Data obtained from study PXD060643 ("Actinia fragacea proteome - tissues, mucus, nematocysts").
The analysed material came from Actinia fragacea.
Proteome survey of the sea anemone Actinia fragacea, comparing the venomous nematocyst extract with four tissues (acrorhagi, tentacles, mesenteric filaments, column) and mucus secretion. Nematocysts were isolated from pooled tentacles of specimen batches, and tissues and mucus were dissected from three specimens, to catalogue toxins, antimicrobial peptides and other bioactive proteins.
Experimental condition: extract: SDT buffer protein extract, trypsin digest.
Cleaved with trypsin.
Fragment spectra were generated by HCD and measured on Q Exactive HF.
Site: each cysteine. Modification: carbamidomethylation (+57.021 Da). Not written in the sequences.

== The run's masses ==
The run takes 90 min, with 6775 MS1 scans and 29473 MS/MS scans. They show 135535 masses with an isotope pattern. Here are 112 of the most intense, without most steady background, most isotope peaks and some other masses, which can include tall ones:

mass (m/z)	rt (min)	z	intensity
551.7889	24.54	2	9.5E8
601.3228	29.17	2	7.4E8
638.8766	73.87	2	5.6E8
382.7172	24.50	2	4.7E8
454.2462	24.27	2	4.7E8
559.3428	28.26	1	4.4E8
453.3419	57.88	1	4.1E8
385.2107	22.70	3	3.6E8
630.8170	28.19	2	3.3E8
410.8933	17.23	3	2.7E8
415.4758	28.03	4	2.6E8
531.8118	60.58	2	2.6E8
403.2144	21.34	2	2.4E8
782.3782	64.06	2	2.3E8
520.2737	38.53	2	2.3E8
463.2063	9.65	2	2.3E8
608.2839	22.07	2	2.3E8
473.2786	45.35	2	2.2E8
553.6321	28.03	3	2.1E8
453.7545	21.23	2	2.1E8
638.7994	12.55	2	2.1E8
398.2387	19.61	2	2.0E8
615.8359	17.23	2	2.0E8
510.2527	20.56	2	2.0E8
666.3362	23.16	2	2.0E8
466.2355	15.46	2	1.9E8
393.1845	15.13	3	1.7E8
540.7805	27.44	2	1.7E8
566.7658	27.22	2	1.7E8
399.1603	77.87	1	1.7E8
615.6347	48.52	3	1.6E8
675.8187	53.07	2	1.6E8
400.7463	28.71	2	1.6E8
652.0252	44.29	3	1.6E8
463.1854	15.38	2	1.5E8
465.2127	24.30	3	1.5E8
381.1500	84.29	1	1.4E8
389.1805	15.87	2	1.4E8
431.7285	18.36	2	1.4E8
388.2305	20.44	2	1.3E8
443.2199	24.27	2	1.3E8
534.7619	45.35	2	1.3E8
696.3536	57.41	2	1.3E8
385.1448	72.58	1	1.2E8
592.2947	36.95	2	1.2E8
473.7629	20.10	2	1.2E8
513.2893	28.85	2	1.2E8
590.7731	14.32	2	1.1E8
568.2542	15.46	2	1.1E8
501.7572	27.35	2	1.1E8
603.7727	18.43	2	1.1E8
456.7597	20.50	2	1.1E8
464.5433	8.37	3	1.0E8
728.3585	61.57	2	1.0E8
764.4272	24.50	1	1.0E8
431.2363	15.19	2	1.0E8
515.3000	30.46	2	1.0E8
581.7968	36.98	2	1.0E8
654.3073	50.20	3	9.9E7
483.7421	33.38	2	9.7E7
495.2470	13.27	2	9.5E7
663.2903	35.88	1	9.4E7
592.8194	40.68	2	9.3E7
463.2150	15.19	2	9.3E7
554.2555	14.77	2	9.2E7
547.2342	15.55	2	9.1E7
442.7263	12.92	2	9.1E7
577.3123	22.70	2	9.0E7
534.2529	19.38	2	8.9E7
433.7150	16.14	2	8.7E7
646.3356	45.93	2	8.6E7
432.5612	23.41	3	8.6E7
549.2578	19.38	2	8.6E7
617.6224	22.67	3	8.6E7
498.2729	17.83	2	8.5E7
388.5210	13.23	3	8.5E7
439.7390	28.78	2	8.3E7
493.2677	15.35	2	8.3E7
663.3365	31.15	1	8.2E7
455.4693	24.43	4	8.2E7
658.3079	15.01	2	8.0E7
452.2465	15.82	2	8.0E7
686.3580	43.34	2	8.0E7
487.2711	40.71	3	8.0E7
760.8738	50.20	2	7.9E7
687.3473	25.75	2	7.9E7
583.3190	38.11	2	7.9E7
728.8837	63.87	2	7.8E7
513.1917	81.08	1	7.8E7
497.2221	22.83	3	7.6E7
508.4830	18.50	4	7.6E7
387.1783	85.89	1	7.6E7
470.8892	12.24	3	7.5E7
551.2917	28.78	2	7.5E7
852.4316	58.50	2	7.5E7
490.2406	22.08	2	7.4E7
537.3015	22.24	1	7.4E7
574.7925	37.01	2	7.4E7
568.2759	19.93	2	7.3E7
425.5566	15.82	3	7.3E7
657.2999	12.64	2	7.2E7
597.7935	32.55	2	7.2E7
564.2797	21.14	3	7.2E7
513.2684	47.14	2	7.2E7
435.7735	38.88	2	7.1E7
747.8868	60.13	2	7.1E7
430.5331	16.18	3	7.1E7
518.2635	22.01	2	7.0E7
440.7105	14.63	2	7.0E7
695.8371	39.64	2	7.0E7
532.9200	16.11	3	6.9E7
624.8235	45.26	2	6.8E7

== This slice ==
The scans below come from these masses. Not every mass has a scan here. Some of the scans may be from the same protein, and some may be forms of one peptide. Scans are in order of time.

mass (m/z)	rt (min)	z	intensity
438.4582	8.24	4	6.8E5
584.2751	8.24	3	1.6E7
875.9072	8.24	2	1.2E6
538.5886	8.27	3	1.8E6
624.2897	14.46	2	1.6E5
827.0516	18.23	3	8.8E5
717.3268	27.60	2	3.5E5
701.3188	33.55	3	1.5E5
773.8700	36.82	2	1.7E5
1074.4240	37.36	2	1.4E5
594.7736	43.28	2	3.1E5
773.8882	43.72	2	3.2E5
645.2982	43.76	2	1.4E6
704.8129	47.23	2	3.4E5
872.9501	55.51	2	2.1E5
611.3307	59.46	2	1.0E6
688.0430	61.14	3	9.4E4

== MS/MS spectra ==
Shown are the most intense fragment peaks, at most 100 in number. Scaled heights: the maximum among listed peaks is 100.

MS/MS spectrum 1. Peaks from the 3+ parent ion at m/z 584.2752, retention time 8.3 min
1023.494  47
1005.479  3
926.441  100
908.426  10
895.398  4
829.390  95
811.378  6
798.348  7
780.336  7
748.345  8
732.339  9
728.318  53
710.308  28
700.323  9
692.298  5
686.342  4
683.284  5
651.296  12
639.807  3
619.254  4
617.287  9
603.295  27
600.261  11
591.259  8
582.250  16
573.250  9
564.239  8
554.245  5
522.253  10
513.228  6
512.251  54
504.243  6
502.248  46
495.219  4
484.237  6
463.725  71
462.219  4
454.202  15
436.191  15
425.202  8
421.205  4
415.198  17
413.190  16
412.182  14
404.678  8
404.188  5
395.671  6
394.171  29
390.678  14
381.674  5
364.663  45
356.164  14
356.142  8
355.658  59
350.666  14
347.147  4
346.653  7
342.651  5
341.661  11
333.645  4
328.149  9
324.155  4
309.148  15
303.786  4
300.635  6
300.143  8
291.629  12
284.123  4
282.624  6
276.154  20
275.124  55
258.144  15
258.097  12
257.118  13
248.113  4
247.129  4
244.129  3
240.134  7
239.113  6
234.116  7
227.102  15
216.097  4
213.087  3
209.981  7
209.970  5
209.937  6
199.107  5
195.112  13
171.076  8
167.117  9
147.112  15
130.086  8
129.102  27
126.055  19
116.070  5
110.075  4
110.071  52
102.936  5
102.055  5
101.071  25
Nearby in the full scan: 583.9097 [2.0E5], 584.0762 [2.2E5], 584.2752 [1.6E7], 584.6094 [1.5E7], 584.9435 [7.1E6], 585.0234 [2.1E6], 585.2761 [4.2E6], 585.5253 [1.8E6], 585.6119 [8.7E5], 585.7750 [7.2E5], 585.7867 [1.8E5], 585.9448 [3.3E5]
Suggested sequence: HHHTSQPPPETPEEK
ID confidence: very high
From: Death-associated protein 1-like (LOC116287174, A0A6P8GZT7, Actinia tenebrosa)
Explained peaks: [(101.071, "immonium Q"), (102.055, "immonium E"), (110.071, "immonium H"), (129.102, "y_1-H2O"), (130.086, "y_1-NH3"), (147.112, "y_1"), (167.117, "int(PP-CO)"), (195.112, "int(PP)"), (199.107, "int(TP)"), (216.097, "int(SQ)"), (227.102, "int(PE)"), (239.113, "int(HT)"), (247.129, "a_2"), (248.113, "b_4-H2O^2+"), (257.118, "b_4^2+"), (258.144, "y_2-H2O"), (275.124, "b_2"), (276.154, "y_2"), (291.629, "b_5-H2O^2+"), (300.635, "b_5^2+"), (324.155, "int(PPE)"), (328.149, "int(PET)"), (355.658, "b_6-H2O^2+"), (356.142, "int(PEE)"), (364.663, "b_6^2+"), (394.171, "b_3-H2O"), (404.188, "b_7-H2O^2+"), (404.678, "b_7-NH3^2+"), (412.182, "b_3"), (413.190, "b_7^2+"), (415.198, "y_7^2+"), (421.205, "int(PPPE)"), (425.202, "int(PPET)"), (454.202, "int(HTSQ)"), (463.725, "y_8^2+"), (484.237, "y_4-H2O"), (495.219, "b_4-H2O"), (502.248, "y_4"), (512.251, "y_9^2+"), (513.228, "b_4"), (522.253, "int(PPPET)"), (554.245, "int(PETPE)"), (582.250, "b_5-H2O"), (600.261, "b_5"), (603.295, "y_5"), (651.296, "int(PPETPE)"), (683.284, "int(PETPEE)"), (700.323, "a_6"), (710.308, "b_6-H2O"), (728.318, "b_6"), (732.339, "y_6"), (811.378, "y_7-H2O"), (829.390, "y_7"), (908.426, "y_8-H2O"), (926.441, "y_8"), (1005.479, "y_9-H2O"), (1023.494, "y_9")]

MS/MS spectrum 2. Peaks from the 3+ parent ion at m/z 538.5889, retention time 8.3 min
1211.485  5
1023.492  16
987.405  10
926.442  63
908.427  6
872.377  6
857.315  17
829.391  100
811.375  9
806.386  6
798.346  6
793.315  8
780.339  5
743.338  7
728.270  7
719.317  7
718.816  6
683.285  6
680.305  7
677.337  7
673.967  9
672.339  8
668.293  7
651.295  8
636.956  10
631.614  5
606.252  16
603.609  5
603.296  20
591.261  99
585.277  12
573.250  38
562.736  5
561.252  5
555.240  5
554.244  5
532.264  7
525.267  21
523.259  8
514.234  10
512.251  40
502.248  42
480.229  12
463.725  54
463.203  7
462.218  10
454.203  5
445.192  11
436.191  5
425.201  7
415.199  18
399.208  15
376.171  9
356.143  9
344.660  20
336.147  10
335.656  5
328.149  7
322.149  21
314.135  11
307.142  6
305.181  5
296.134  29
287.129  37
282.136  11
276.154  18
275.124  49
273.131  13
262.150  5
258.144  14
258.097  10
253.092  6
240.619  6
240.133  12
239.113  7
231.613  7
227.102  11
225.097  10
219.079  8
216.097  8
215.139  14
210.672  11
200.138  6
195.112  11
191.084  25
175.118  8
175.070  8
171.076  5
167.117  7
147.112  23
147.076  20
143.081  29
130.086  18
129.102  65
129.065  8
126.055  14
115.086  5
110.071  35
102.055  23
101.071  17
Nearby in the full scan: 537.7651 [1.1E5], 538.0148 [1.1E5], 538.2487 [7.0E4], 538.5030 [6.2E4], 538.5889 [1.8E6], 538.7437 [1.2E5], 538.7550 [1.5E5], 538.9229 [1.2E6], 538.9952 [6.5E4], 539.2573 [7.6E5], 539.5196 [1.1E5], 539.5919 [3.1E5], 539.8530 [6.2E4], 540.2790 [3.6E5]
Against scan 1, this peptide measures about 137.06 Da lighter. The two peak together, so the shorter may have broken off the longer in the ion source. The peaks in common include scan 1's y_4, y_5, y_7, y_7^2+, y_8, y_8^2+, y_9 and y_9^2+. Moved by the same mass, divided by the ion's charge: that scan's b_4 to 376.171 (b_3 here), b_5 to 463.203 (b_4 here), b_6 to 591.261 (b_5 here), b_6^2+ to 296.134 (b_5^2+ here), b_7^2+ to 344.660 (b_6^2+ here).
Suggested sequence: HHTSQPPPETPEEK
ID confidence: very high
From: Death-associated protein 1-like (LOC116287174, A0A6P8GZT7, Actinia tenebrosa)
Explained peaks: [(101.071, "immonium Q"), (102.055, "immonium E"), (110.071, "immonium H"), (129.102, "y_1-H2O"), (130.086, "y_1-NH3"), (147.112, "y_1"), (167.117, "int(PP-CO)"), (195.112, "int(PP)"), (216.097, "int(SQ)"), (227.102, "int(PE)"), (239.113, "int(HT)"), (258.144, "y_2-H2O"), (275.124, "b_2"), (276.154, "y_2"), (287.129, "b_5-H2O^2+"), (296.134, "b_5^2+"), (328.149, "int(PET)"), (335.656, "b_6-H2O^2+"), (336.147, "b_6-NH3^2+"), (344.660, "b_6^2+"), (356.143, "int(PEE)"), (376.171, "b_3"), (415.199, "y_7^2+"), (425.201, "int(PPET)"), (445.192, "b_4-H2O"), (454.203, "int(HTSQ)"), (463.203, "b_4"), (463.725, "y_8^2+"), (502.248, "y_4"), (512.251, "y_9^2+"), (554.244, "int(PETPE)"), (573.250, "b_5-H2O"), (591.261, "b_5"), (603.296, "y_5"), (651.295, "int(PPETPE)"), (683.285, "int(PETPEE)"), (811.375, "y_7-H2O"), (829.391, "y_7"), (908.427, "y_8-H2O"), (926.442, "y_8"), (1023.492, "y_9")]

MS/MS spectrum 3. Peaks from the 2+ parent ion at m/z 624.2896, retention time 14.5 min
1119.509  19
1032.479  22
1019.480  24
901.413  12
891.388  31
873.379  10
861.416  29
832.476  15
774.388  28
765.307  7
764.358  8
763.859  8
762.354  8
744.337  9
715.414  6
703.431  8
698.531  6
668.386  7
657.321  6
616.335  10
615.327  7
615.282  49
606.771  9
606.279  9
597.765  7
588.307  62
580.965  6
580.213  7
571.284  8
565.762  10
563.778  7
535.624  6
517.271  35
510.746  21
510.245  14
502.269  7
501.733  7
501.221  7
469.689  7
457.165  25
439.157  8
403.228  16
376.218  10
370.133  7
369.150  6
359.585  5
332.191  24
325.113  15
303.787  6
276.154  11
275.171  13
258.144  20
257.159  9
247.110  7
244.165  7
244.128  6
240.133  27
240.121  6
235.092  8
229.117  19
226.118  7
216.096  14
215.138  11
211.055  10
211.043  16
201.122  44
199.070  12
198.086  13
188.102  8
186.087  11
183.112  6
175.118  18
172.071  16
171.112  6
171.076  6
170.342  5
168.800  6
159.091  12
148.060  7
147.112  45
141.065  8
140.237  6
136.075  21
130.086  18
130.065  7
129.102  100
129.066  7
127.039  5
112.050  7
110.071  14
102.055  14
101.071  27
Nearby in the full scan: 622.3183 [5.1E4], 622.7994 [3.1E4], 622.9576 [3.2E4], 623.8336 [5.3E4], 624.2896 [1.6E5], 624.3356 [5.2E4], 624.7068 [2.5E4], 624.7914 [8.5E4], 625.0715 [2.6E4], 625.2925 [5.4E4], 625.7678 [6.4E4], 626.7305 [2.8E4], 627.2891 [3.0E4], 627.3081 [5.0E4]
Suggested sequence: QSGNSWANAGQK
ID confidence: very high
From: Zinc finger CCHC domain-containing protein 24-like (LOC116286993, A0A6P8H238, Actinia tenebrosa)
Explained peaks: [(101.071, "a_1"), (129.102, "y_1-H2O"), (130.086, "y_1-NH3"), (147.112, "y_1"), (159.091, "immonium W"), (188.102, "a_2"), (198.086, "b_2-H2O"), (199.070, "b_2-NH3"), (216.096, "b_2"), (257.159, "y_2-H2O"), (258.144, "y_2-NH3"), (275.171, "y_2"), (332.191, "y_3"), (369.150, "b_4-H2O"), (370.133, "b_4-NH3"), (403.228, "y_4"), (457.165, "b_5-NH3"), (517.271, "y_5"), (571.284, "y_6-NH3"), (588.307, "y_6"), (615.282, "precursor-H2O^2+"), (774.388, "y_7"), (861.416, "y_8"), (1032.479, "y_10"), (1119.509, "y_11")]

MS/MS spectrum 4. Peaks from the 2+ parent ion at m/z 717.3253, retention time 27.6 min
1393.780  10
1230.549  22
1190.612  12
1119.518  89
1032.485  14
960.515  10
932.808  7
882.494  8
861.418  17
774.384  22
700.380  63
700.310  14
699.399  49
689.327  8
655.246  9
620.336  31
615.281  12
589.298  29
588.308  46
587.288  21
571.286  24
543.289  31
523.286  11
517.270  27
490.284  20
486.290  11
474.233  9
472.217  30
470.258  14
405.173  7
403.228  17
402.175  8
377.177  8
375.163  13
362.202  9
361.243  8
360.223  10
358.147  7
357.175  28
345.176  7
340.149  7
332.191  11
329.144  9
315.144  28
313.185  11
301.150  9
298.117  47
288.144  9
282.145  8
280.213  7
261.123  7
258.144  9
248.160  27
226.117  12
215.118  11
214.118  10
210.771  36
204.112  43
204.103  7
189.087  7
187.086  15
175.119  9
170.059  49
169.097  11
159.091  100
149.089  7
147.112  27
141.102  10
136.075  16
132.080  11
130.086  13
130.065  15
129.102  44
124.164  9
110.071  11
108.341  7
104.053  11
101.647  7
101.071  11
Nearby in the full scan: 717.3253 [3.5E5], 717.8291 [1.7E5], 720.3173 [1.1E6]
Compared with scan 3, this peptide measures about 186.07 Da heavier. Recurring here: that scan's y_3, y_4, y_5, y_6, y_7, y_8, y_10 and y_11. Moved by the same mass: that scan's b_2 to 402.175 (b_3 here).
Suggested sequence: WQSGNSWANAGQK
ID confidence: high
From: Zinc finger CCHC domain-containing protein 24-like (LOC116286993, A0A6P8H238, Actinia tenebrosa)
Explained peaks: [(101.071, "immonium Q"), (129.102, "y_1-H2O"), (130.086, "y_1-NH3"), (147.112, "y_1"), (159.091, "immonium W"), (258.144, "y_2-NH3"), (298.117, "b_2-NH3"), (315.144, "b_2"), (332.191, "y_3"), (402.175, "b_3"), (403.228, "y_4"), (517.270, "y_5"), (571.286, "y_6-NH3"), (588.308, "y_6"), (615.281, "y_12-H2O^2+"), (774.384, "y_7"), (861.418, "y_8"), (1032.485, "y_10"), (1119.518, "y_11"), (1230.549, "y_12-NH3")]

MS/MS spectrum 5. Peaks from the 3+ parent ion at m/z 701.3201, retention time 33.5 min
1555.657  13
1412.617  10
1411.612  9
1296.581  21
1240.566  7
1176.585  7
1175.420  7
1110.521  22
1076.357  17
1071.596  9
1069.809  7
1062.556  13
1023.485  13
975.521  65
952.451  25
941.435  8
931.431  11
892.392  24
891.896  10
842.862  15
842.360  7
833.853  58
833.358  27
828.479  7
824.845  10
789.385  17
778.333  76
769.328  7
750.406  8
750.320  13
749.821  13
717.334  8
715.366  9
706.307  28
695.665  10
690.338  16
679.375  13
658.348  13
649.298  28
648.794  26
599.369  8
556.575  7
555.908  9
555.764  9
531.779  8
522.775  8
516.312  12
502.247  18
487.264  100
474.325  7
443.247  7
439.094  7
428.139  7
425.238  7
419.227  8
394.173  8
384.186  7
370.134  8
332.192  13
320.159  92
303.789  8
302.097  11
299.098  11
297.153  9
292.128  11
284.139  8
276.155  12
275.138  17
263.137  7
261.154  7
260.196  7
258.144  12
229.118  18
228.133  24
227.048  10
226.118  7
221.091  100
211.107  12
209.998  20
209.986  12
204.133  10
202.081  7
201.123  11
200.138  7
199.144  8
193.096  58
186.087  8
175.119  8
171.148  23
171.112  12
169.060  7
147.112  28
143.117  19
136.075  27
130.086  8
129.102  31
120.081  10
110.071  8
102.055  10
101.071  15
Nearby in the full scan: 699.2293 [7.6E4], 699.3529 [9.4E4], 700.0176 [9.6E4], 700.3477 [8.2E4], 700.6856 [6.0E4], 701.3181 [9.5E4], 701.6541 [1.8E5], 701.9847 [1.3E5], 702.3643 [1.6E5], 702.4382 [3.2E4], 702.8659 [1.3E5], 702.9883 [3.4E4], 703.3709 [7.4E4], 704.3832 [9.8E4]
Suggested sequence: GYVVQGSN(+0.98)GESAYMRPEEK
ID confidence: very high
From: 4-hydroxy-2-oxoglutarate aldolase, mitochondrial (LOC116307006, A0A6P8J0M2, Actinia tenebrosa)
Explained peaks: [(101.071, "immonium Q"), (102.055, "immonium E"), (129.102, "y_1-H2O"), (130.086, "y_1-NH3"), (136.075, "immonium Y"), (147.112, "y_1"), (171.148, "int(VV-CO)"), (186.087, "int(QG)"), (193.096, "a_2"), (199.144, "int(VV)"), (200.138, "int(VQ-CO)"), (221.091, "b_2"), (228.133, "int(VQ)"), (258.144, "y_2-H2O"), (263.137, "int(YV)"), (276.155, "y_2"), (302.097, "int(N(+0.98)GE)"), (320.159, "b_3"), (419.227, "b_4"), (502.247, "y_4"), (555.764, "y_9^2+"), (648.794, "y_11^2+"), (649.298, "y_11^2+ isotope"), (658.348, "y_5"), (706.307, "y_12^2+"), (749.821, "y_13^2+"), (750.320, "y_13^2+ isotope"), (769.328, "y_14-H2O^2+"), (778.333, "y_14^2+"), (789.385, "y_6"), (833.358, "y_15-H2O^2+"), (833.853, "y_15-NH3^2+"), (842.360, "y_15^2+"), (891.896, "y_16^2+"), (941.435, "y_17^2+"), (952.451, "y_7"), (1023.485, "y_8"), (1110.521, "y_9"), (1296.581, "y_11"), (1411.612, "y_12"), (1412.617, "y_12 isotope"), (1555.657, "y_14")]

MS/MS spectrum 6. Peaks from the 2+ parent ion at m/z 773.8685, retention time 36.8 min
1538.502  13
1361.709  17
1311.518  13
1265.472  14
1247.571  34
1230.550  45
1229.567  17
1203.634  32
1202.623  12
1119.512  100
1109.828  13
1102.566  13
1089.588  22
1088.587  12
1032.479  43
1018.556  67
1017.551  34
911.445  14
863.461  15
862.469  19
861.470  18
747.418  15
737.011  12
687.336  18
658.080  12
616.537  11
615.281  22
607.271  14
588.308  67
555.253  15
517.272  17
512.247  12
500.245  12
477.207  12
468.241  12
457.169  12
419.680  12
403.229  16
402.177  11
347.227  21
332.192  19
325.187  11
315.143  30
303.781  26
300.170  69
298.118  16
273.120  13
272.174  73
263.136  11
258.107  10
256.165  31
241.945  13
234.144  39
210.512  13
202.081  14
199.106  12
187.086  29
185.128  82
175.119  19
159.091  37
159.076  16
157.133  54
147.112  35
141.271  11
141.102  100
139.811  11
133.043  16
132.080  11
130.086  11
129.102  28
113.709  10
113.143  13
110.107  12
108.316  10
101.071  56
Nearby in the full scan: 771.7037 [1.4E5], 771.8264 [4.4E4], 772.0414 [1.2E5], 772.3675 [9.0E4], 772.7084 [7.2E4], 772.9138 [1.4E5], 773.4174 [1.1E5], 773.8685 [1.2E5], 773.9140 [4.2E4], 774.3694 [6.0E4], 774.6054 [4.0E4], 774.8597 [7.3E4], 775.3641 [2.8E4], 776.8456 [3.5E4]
Compared with scan 4, this peptide measures about 113.09 Da heavier. The peaks in common include that scan's y_1, y_3, y_4, y_5, y_6, y_10 and y_11.
Suggested sequence: LWQSGNSWANAGQK
ID confidence: very high
From: Zinc finger CCHC domain-containing protein 24-like (LOC116286993, A0A6P8H238, Actinia tenebrosa)
Explained peaks: [(101.071, "immonium Q"), (129.102, "y_1-H2O"), (130.086, "y_1-NH3"), (147.112, "y_1"), (159.091, "immonium W"), (272.174, "a_2"), (273.120, "int(QSG)"), (300.170, "b_2"), (332.192, "y_3"), (402.177, "int(WQS)"), (403.229, "y_4"), (500.245, "y_5-NH3"), (517.272, "y_5"), (555.253, "b_5-NH3"), (588.308, "y_6"), (615.281, "y_12-H2O^2+"), (1032.479, "y_10"), (1119.512, "y_11"), (1229.567, "y_12-H2O"), (1230.550, "y_12-NH3"), (1247.571, "y_12")]

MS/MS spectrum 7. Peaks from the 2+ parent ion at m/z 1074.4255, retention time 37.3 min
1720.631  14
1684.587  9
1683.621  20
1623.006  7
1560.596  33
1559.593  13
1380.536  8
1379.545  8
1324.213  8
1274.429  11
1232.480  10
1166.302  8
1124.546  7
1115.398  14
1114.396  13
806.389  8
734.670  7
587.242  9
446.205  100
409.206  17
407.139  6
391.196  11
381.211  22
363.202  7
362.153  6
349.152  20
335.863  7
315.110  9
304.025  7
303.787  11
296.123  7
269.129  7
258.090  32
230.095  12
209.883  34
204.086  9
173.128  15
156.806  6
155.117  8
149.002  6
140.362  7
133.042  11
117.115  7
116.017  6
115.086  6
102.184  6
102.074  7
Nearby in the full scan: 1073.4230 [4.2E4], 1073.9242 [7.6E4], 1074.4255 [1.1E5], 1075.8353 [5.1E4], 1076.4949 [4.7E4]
Suggested sequence: unassigned

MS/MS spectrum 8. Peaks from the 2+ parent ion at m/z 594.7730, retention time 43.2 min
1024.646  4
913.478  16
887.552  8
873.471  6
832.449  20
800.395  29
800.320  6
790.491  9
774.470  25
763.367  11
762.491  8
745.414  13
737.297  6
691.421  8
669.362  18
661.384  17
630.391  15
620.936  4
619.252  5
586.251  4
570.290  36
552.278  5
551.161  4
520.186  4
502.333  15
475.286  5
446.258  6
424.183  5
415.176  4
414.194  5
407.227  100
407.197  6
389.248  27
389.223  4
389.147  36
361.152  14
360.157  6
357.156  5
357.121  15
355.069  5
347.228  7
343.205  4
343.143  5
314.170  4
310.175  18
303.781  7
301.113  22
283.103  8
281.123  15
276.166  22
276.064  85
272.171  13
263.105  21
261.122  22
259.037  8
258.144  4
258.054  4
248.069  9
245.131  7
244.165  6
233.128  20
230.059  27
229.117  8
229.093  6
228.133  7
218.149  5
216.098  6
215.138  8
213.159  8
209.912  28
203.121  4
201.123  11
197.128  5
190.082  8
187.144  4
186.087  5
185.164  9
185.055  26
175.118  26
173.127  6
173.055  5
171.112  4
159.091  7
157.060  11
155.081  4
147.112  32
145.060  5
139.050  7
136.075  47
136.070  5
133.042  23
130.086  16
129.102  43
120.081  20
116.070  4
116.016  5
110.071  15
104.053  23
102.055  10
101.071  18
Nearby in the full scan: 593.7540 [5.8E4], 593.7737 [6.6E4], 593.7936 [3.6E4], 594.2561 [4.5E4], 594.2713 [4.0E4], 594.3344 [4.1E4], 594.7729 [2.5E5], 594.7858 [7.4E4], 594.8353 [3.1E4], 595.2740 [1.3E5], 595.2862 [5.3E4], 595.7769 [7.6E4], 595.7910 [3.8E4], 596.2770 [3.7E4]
Suggested sequence: CDIMVYPYK
ID confidence: very high
From: Zinc finger CCHC domain-containing protein 24-like (LOC116286993, A0A6P8H238, Actinia tenebrosa)
Explained peaks: [(104.053, "immonium M"), (129.102, "y_1-H2O"), (130.086, "y_1-NH3"), (133.042, "a_1"), (136.075, "immonium Y"), (147.112, "y_1"), (248.069, "a_2"), (258.054, "b_2-H2O"), (276.064, "b_2"), (310.175, "y_2"), (360.157, "int(DIM)"), (361.152, "a_3"), (389.147, "b_3"), (407.227, "y_3"), (424.183, "int(YPY)"), (520.186, "b_4"), (552.278, "y_4-H2O"), (570.290, "y_4"), (619.252, "b_5"), (669.362, "y_5"), (800.395, "y_6"), (913.478, "y_7")]

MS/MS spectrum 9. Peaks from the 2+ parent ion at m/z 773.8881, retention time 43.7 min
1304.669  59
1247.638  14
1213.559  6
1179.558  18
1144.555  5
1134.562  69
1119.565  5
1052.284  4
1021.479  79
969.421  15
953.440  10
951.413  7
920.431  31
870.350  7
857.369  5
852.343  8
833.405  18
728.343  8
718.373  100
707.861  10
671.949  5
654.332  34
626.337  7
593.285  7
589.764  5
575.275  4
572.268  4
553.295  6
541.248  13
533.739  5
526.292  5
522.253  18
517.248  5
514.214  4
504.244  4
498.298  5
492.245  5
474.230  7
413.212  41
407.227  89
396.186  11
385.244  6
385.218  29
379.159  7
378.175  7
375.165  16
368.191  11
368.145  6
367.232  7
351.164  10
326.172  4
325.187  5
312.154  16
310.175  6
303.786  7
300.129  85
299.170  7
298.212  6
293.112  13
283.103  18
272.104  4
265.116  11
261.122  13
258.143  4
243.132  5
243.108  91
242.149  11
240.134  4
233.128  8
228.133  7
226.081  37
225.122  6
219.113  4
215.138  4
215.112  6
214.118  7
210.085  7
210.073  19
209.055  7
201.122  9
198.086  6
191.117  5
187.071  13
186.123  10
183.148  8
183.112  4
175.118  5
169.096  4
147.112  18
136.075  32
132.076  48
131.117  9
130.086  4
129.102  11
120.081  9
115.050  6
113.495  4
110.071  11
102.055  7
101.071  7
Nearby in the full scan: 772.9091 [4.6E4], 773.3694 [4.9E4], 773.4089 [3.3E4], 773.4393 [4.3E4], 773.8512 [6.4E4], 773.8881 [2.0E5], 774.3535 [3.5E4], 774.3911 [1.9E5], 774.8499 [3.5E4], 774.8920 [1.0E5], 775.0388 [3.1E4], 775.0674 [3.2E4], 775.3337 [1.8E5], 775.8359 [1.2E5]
Suggested sequence: NQGLITSDPVDPYK
ID confidence: very high
From: ADP-ribosylation factor-binding protein GGA2-like (LOC116298437, A0A6P8ICM4, Actinia tenebrosa)
Explained peaks: [(101.071, "immonium Q"), (129.102, "y_1-H2O"), (130.086, "y_1-NH3"), (136.075, "immonium Y"), (147.112, "y_1"), (215.112, "a_2"), (215.138, "int(IT)"), (226.081, "b_2-NH3"), (233.128, "int(PY-CO)"), (243.108, "b_2"), (261.122, "int(PY)"), (283.103, "b_3-NH3"), (299.170, "int(QGL)"), (300.129, "b_3"), (310.175, "y_2"), (312.154, "int(DPV)"), (385.218, "a_4"), (385.244, "int(GLIT)"), (396.186, "b_4-NH3"), (407.227, "y_3"), (413.212, "b_4"), (498.298, "a_5"), (504.244, "y_4-H2O"), (522.253, "y_4"), (526.292, "b_5"), (572.268, "int(PVDPY)"), (707.861, "y_13-H2O^2+"), (718.373, "y_6"), (833.405, "y_7"), (920.431, "y_8"), (1021.479, "y_9"), (1134.562, "y_10"), (1247.638, "y_11"), (1304.669, "y_12")]

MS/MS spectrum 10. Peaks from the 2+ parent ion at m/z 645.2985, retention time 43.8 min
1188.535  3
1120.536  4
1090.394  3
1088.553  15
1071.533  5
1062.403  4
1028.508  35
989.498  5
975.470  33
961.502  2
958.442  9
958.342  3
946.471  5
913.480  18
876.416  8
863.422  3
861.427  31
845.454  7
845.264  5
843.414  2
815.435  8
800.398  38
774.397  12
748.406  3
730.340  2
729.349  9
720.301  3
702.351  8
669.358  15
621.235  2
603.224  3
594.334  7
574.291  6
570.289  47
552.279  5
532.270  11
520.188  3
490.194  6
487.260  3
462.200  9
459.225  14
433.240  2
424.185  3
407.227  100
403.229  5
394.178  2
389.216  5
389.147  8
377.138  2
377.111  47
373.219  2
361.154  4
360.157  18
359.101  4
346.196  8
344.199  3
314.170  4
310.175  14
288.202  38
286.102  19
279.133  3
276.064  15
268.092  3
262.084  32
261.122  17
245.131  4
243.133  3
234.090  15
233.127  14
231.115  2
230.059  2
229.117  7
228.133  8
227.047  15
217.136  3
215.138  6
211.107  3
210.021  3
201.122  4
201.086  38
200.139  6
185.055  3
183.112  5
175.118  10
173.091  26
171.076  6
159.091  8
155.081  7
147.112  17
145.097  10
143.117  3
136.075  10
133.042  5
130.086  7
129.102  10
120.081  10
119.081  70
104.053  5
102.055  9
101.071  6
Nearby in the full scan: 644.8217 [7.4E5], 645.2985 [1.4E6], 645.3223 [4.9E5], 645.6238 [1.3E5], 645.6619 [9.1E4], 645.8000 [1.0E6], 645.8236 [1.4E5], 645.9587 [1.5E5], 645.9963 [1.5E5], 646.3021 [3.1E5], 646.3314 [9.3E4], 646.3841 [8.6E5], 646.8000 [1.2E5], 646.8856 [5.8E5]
Against scan 8, the neutral mass is about 101.05 Da heavier. Recurring here: that scan's y_1, y_2, y_3, y_4, y_5, y_6 and y_7. Shifted by that mass: scan 8's b_2 to 377.111 (b_3 here), b_3 to 490.194 (b_4 here), b_4 to 621.235 (b_5 here), b_5 to 720.301 (b_6 here).
Suggested sequence: TCDIMVYPYK
ID confidence: very high
From: a variant or close relative of Zinc finger CCHC domain-containing protein 24-like (LOC116286993, A0A6P8H238, Actinia tenebrosa)
Explained peaks: [(104.053, "immonium M"), (129.102, "y_1-H2O"), (130.086, "y_1-NH3"), (133.042, "immonium C(cam)"), (136.075, "immonium Y"), (147.112, "y_1"), (234.090, "a_2"), (262.084, "b_2"), (310.175, "y_2"), (344.199, "int(IMV)"), (359.101, "b_3-H2O"), (360.157, "int(DIM)"), (377.111, "b_3"), (389.147, "int(CDI)"), (389.216, "y_3-H2O"), (394.178, "int(MVY)"), (407.227, "y_3"), (424.185, "int(YPY)"), (459.225, "int(DIMV)"), (462.200, "a_4"), (490.194, "b_4"), (520.188, "int(CDIM)"), (552.279, "y_4-H2O"), (570.289, "y_4"), (603.224, "b_5-H2O"), (621.235, "b_5"), (669.358, "y_5"), (720.301, "b_6"), (800.398, "y_6"), (913.480, "y_7"), (1028.508, "y_8"), (1188.535, "y_9")]

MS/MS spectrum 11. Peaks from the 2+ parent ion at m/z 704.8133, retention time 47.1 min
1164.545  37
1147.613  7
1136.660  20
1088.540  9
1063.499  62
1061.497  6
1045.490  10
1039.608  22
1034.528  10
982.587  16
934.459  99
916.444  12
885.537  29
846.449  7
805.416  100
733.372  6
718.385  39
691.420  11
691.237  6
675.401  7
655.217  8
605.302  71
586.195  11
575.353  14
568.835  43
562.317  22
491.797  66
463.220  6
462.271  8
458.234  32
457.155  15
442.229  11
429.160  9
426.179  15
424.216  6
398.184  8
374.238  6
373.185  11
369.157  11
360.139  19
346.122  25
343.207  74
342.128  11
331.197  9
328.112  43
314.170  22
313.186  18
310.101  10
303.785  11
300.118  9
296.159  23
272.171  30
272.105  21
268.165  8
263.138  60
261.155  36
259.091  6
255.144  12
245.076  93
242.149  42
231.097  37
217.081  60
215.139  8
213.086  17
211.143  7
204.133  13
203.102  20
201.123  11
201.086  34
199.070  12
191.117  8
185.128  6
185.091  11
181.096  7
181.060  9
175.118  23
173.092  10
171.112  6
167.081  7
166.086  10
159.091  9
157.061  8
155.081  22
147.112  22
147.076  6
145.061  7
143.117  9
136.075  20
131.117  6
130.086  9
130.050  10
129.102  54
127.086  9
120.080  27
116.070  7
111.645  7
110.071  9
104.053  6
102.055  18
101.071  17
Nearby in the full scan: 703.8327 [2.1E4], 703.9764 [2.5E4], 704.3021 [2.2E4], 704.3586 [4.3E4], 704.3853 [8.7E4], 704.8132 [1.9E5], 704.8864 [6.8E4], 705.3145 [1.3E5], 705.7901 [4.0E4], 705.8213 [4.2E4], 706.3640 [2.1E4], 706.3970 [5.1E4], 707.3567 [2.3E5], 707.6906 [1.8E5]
Suggested sequence: DETEESLFDAPR
ID confidence: very high
From: Uncharacterized protein LOC116292753 (LOC116292753, A0A6P8HTF3, Actinia tenebrosa)
Explained peaks: [(102.055, "immonium E"), (120.080, "immonium F"), (175.118, "y_1"), (201.123, "int(SL)"), (203.102, "int(ET-CO)"), (213.086, "int(ET-H2O)"), (217.081, "a_2"), (231.097, "int(ET)"), (245.076, "b_2"), (255.144, "y_2-NH3"), (259.091, "int(EE)"), (272.171, "y_2"), (328.112, "b_3-H2O"), (342.128, "int(ETE-H2O)"), (343.207, "y_3"), (346.122, "b_3"), (360.139, "int(ETE)"), (457.155, "b_4-H2O"), (458.234, "y_4"), (463.220, "int(SLFD)"), (586.195, "b_5-H2O"), (605.302, "y_5"), (691.237, "b_6"), (718.385, "y_6"), (805.416, "y_7"), (916.444, "y_8-H2O"), (934.459, "y_8"), (1045.490, "y_9-H2O"), (1063.499, "y_9"), (1164.545, "y_10")]

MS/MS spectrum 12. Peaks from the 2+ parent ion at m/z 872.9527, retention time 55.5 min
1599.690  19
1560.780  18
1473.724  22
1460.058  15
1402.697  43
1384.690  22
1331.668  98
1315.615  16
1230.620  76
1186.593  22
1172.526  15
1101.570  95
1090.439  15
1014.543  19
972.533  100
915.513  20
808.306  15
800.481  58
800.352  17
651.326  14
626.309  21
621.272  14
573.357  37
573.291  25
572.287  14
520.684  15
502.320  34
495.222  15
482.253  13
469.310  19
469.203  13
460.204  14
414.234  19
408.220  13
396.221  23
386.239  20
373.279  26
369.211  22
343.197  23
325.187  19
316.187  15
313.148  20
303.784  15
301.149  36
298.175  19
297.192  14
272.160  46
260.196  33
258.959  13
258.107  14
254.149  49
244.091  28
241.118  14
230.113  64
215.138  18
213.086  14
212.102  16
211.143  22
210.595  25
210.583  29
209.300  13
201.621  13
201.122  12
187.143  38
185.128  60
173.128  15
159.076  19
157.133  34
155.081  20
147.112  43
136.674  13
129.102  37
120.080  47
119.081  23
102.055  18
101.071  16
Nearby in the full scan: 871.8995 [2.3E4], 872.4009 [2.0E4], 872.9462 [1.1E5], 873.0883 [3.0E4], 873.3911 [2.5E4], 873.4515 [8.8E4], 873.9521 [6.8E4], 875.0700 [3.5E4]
Suggested sequence: LASAATEEGDGGLGE(+14.02)ILK
ID confidence: moderate
From: ADP-ribosylation factor-binding protein GGA2-like (LOC116298437, A0A6P8ICM4, Actinia tenebrosa), if the peptide is right
Explained peaks: [(102.055, "immonium E"), (129.102, "y_1-H2O"), (147.112, "y_1"), (157.133, "a_2"), (159.076, "int(AS)"), (185.128, "b_2"), (212.102, "int(ASA-H2O)"), (230.113, "int(ASA)"), (254.149, "b_3-H2O"), (260.196, "y_2"), (272.160, "b_3"), (301.149, "int(ASAA)"), (325.187, "b_4-H2O"), (343.197, "b_4"), (373.279, "y_3"), (386.239, "a_5"), (396.221, "b_5-H2O"), (414.234, "b_5"), (573.357, "y_5"), (626.309, "b_7-H2O"), (800.481, "y_8"), (915.513, "y_9"), (972.533, "y_10"), (1101.570, "y_11"), (1172.526, "b_13"), (1230.620, "y_12"), (1331.668, "y_13"), (1384.690, "y_14-H2O"), (1402.697, "y_14"), (1473.724, "y_15"), (1560.780, "y_16")]

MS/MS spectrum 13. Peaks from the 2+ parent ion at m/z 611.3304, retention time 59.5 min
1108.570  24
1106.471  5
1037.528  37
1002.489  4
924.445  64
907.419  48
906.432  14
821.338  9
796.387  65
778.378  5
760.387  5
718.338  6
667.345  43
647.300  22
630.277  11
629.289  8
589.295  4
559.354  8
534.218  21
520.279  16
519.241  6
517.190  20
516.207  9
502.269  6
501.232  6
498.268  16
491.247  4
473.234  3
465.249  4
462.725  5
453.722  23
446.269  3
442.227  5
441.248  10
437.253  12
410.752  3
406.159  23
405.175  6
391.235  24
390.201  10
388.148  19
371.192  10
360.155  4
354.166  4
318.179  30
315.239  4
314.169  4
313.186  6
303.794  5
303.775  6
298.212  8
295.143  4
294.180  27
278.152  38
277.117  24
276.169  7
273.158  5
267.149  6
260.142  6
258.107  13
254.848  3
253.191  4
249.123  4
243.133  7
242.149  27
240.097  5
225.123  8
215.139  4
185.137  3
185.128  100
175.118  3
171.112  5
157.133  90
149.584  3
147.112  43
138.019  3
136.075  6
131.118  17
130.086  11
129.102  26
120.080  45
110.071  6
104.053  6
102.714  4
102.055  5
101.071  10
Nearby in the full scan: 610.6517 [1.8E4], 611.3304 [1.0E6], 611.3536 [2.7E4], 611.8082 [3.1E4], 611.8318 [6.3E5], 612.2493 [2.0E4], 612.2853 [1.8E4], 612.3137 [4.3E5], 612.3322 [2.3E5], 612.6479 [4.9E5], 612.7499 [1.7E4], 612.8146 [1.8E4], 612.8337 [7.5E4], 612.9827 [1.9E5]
Suggested sequence: LAIQEFEIMK
ID confidence: very high
From: Death-associated protein kinase 3-like (LOC116288077, A0A6P8H5A6, Actinia tenebrosa)
Explained peaks: [(101.071, "immonium Q"), (102.055, "immonium E"), (104.053, "immonium M"), (120.080, "immonium F"), (129.102, "y_1-H2O"), (130.086, "y_1-NH3"), (147.112, "y_1"), (157.133, "a_2"), (185.128, "b_2"), (215.139, "int(EI-CO)"), (225.123, "int(EI-H2O)"), (240.097, "int(QE-H2O)"), (242.149, "int(IQ)"), (243.133, "int(EI)"), (249.123, "int(EF-CO)"), (258.107, "int(QE)"), (260.142, "y_2-H2O"), (277.117, "int(EF)"), (278.152, "y_2"), (298.212, "b_3"), (313.186, "int(AIQ)"), (371.192, "int(IQE)"), (388.148, "int(EFE-H2O)"), (390.201, "int(FEI)"), (391.235, "y_3"), (405.175, "int(QEF)"), (406.159, "int(EFE)"), (442.227, "int(AIQE)"), (453.722, "y_7-H2O^2+"), (462.725, "y_7^2+"), (502.269, "y_4-H2O"), (519.241, "int(EFEI)"), (520.279, "y_4"), (534.218, "int(QEFE)"), (667.345, "y_5"), (778.378, "y_6-H2O"), (796.387, "y_6"), (906.432, "y_7-H2O"), (907.419, "y_7-NH3"), (924.445, "y_7"), (1037.528, "y_8"), (1108.570, "y_9")]

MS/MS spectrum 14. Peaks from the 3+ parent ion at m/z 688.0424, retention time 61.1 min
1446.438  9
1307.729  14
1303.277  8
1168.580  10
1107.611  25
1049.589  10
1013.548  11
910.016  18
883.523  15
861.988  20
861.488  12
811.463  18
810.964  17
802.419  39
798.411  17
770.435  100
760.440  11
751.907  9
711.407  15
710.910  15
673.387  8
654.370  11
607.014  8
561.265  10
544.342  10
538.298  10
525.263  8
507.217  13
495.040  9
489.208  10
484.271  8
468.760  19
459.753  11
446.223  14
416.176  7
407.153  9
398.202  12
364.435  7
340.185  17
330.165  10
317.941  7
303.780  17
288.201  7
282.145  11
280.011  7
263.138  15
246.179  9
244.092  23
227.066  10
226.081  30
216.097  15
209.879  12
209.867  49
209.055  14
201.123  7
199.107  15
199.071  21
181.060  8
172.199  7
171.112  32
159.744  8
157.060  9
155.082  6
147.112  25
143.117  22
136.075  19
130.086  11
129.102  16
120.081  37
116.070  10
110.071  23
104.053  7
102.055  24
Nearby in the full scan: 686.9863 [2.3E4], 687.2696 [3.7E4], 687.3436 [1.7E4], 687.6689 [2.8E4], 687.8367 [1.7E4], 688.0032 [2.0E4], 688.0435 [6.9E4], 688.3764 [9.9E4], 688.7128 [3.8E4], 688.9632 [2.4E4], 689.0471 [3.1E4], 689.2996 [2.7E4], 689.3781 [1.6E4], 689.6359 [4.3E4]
Suggested sequence: ENPTTVLSLSHIPELNAVK
ID confidence: very high
From: Xanthine dehydrogenase/oxidase-like isoform X1 (LOC116306789, A0A6P8IZV5, Actinia tenebrosa)
Explained peaks: [(102.055, "a_1"), (110.071, "immonium H"), (129.102, "y_1-H2O"), (130.086, "y_1-NH3"), (147.112, "y_1"), (216.097, "a_2"), (226.081, "b_2-H2O"), (227.066, "b_2-NH3"), (244.092, "b_2"), (246.179, "y_2"), (340.185, "int(IPE)"), (525.263, "int(PELNA)"), (544.342, "y_5"), (607.014, "y_17^3+"), (654.370, "y_12^2+"), (673.387, "y_6"), (710.910, "y_13^2+"), (711.407, "y_13^2+ isotope"), (760.440, "y_14^2+"), (770.435, "y_7"), (810.964, "y_15^2+"), (811.463, "y_15^2+ isotope"), (861.488, "y_16^2+"), (861.988, "y_16^2+ isotope"), (883.523, "y_8"), (910.016, "y_17^2+"), (1107.611, "y_10"), (1307.729, "y_12")]

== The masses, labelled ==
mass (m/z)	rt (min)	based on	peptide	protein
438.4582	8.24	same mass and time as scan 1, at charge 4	HHHTSQPPPETPEEK	Death-associated protein 1-like (A0A6P8GZT7)
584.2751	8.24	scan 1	HHHTSQPPPETPEEK	Death-associated protein 1-like (A0A6P8GZT7)
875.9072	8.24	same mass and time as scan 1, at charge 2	HHHTSQPPPETPEEK	Death-associated protein 1-like (A0A6P8GZT7)
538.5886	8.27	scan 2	HHTSQPPPETPEEK	Death-associated protein 1-like (A0A6P8GZT7)
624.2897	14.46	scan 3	QSGNSWANAGQK	Zinc finger CCHC domain-containing protein 24-like (A0A6P8H238)
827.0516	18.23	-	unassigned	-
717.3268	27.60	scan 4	WQSGNSWANAGQK	Zinc finger CCHC domain-containing protein 24-like (A0A6P8H238)
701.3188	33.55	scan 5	GYVVQGSN(+0.98)GESAYMRPEEK	4-hydroxy-2-oxoglutarate aldolase, mitochondrial (A0A6P8J0M2)
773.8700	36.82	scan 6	LWQSGNSWANAGQK	Zinc finger CCHC domain-containing protein 24-like (A0A6P8H238)
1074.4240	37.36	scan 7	unassigned	-
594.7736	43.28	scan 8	CDIMVYPYK	Zinc finger CCHC domain-containing protein 24-like (A0A6P8H238)
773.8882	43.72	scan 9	NQGLITSDPVDPYK	ADP-ribosylation factor-binding protein GGA2-like (A0A6P8ICM4)
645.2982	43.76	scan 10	TCDIMVYPYK	a variant or close relative of Zinc finger CCHC domain-containing protein 24-like (A0A6P8H238)
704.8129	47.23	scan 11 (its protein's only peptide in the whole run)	DETEESLFDAPR	Uncharacterized protein LOC116292753 (A0A6P8HTF3) (rests on one peptide)
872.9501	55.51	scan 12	LASAATEEGDGGLGE(+14.02)ILK (uncertain)	ADP-ribosylation factor-binding protein GGA2-like (A0A6P8ICM4), if the peptide is right
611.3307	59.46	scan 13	LAIQEFEIMK	Death-associated protein kinase 3-like (A0A6P8H5A6)
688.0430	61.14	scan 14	ENPTTVLSLSHIPELNAVK	Xanthine dehydrogenase/oxidase-like isoform X1 (A0A6P8IZV5)

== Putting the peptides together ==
- Scans 1 and 2: 2 peptides of Death-associated protein 1-like (LOC116287174, A0A6P8GZT7, Actinia tenebrosa). These scans cover residues 29-43 of its 111 residues.
- Scans 3, 4, 6, 8 and 10: 5 peptides of Zinc finger CCHC domain-containing protein 24-like (LOC116286993, A0A6P8H238, Actinia tenebrosa) or of its close relatives.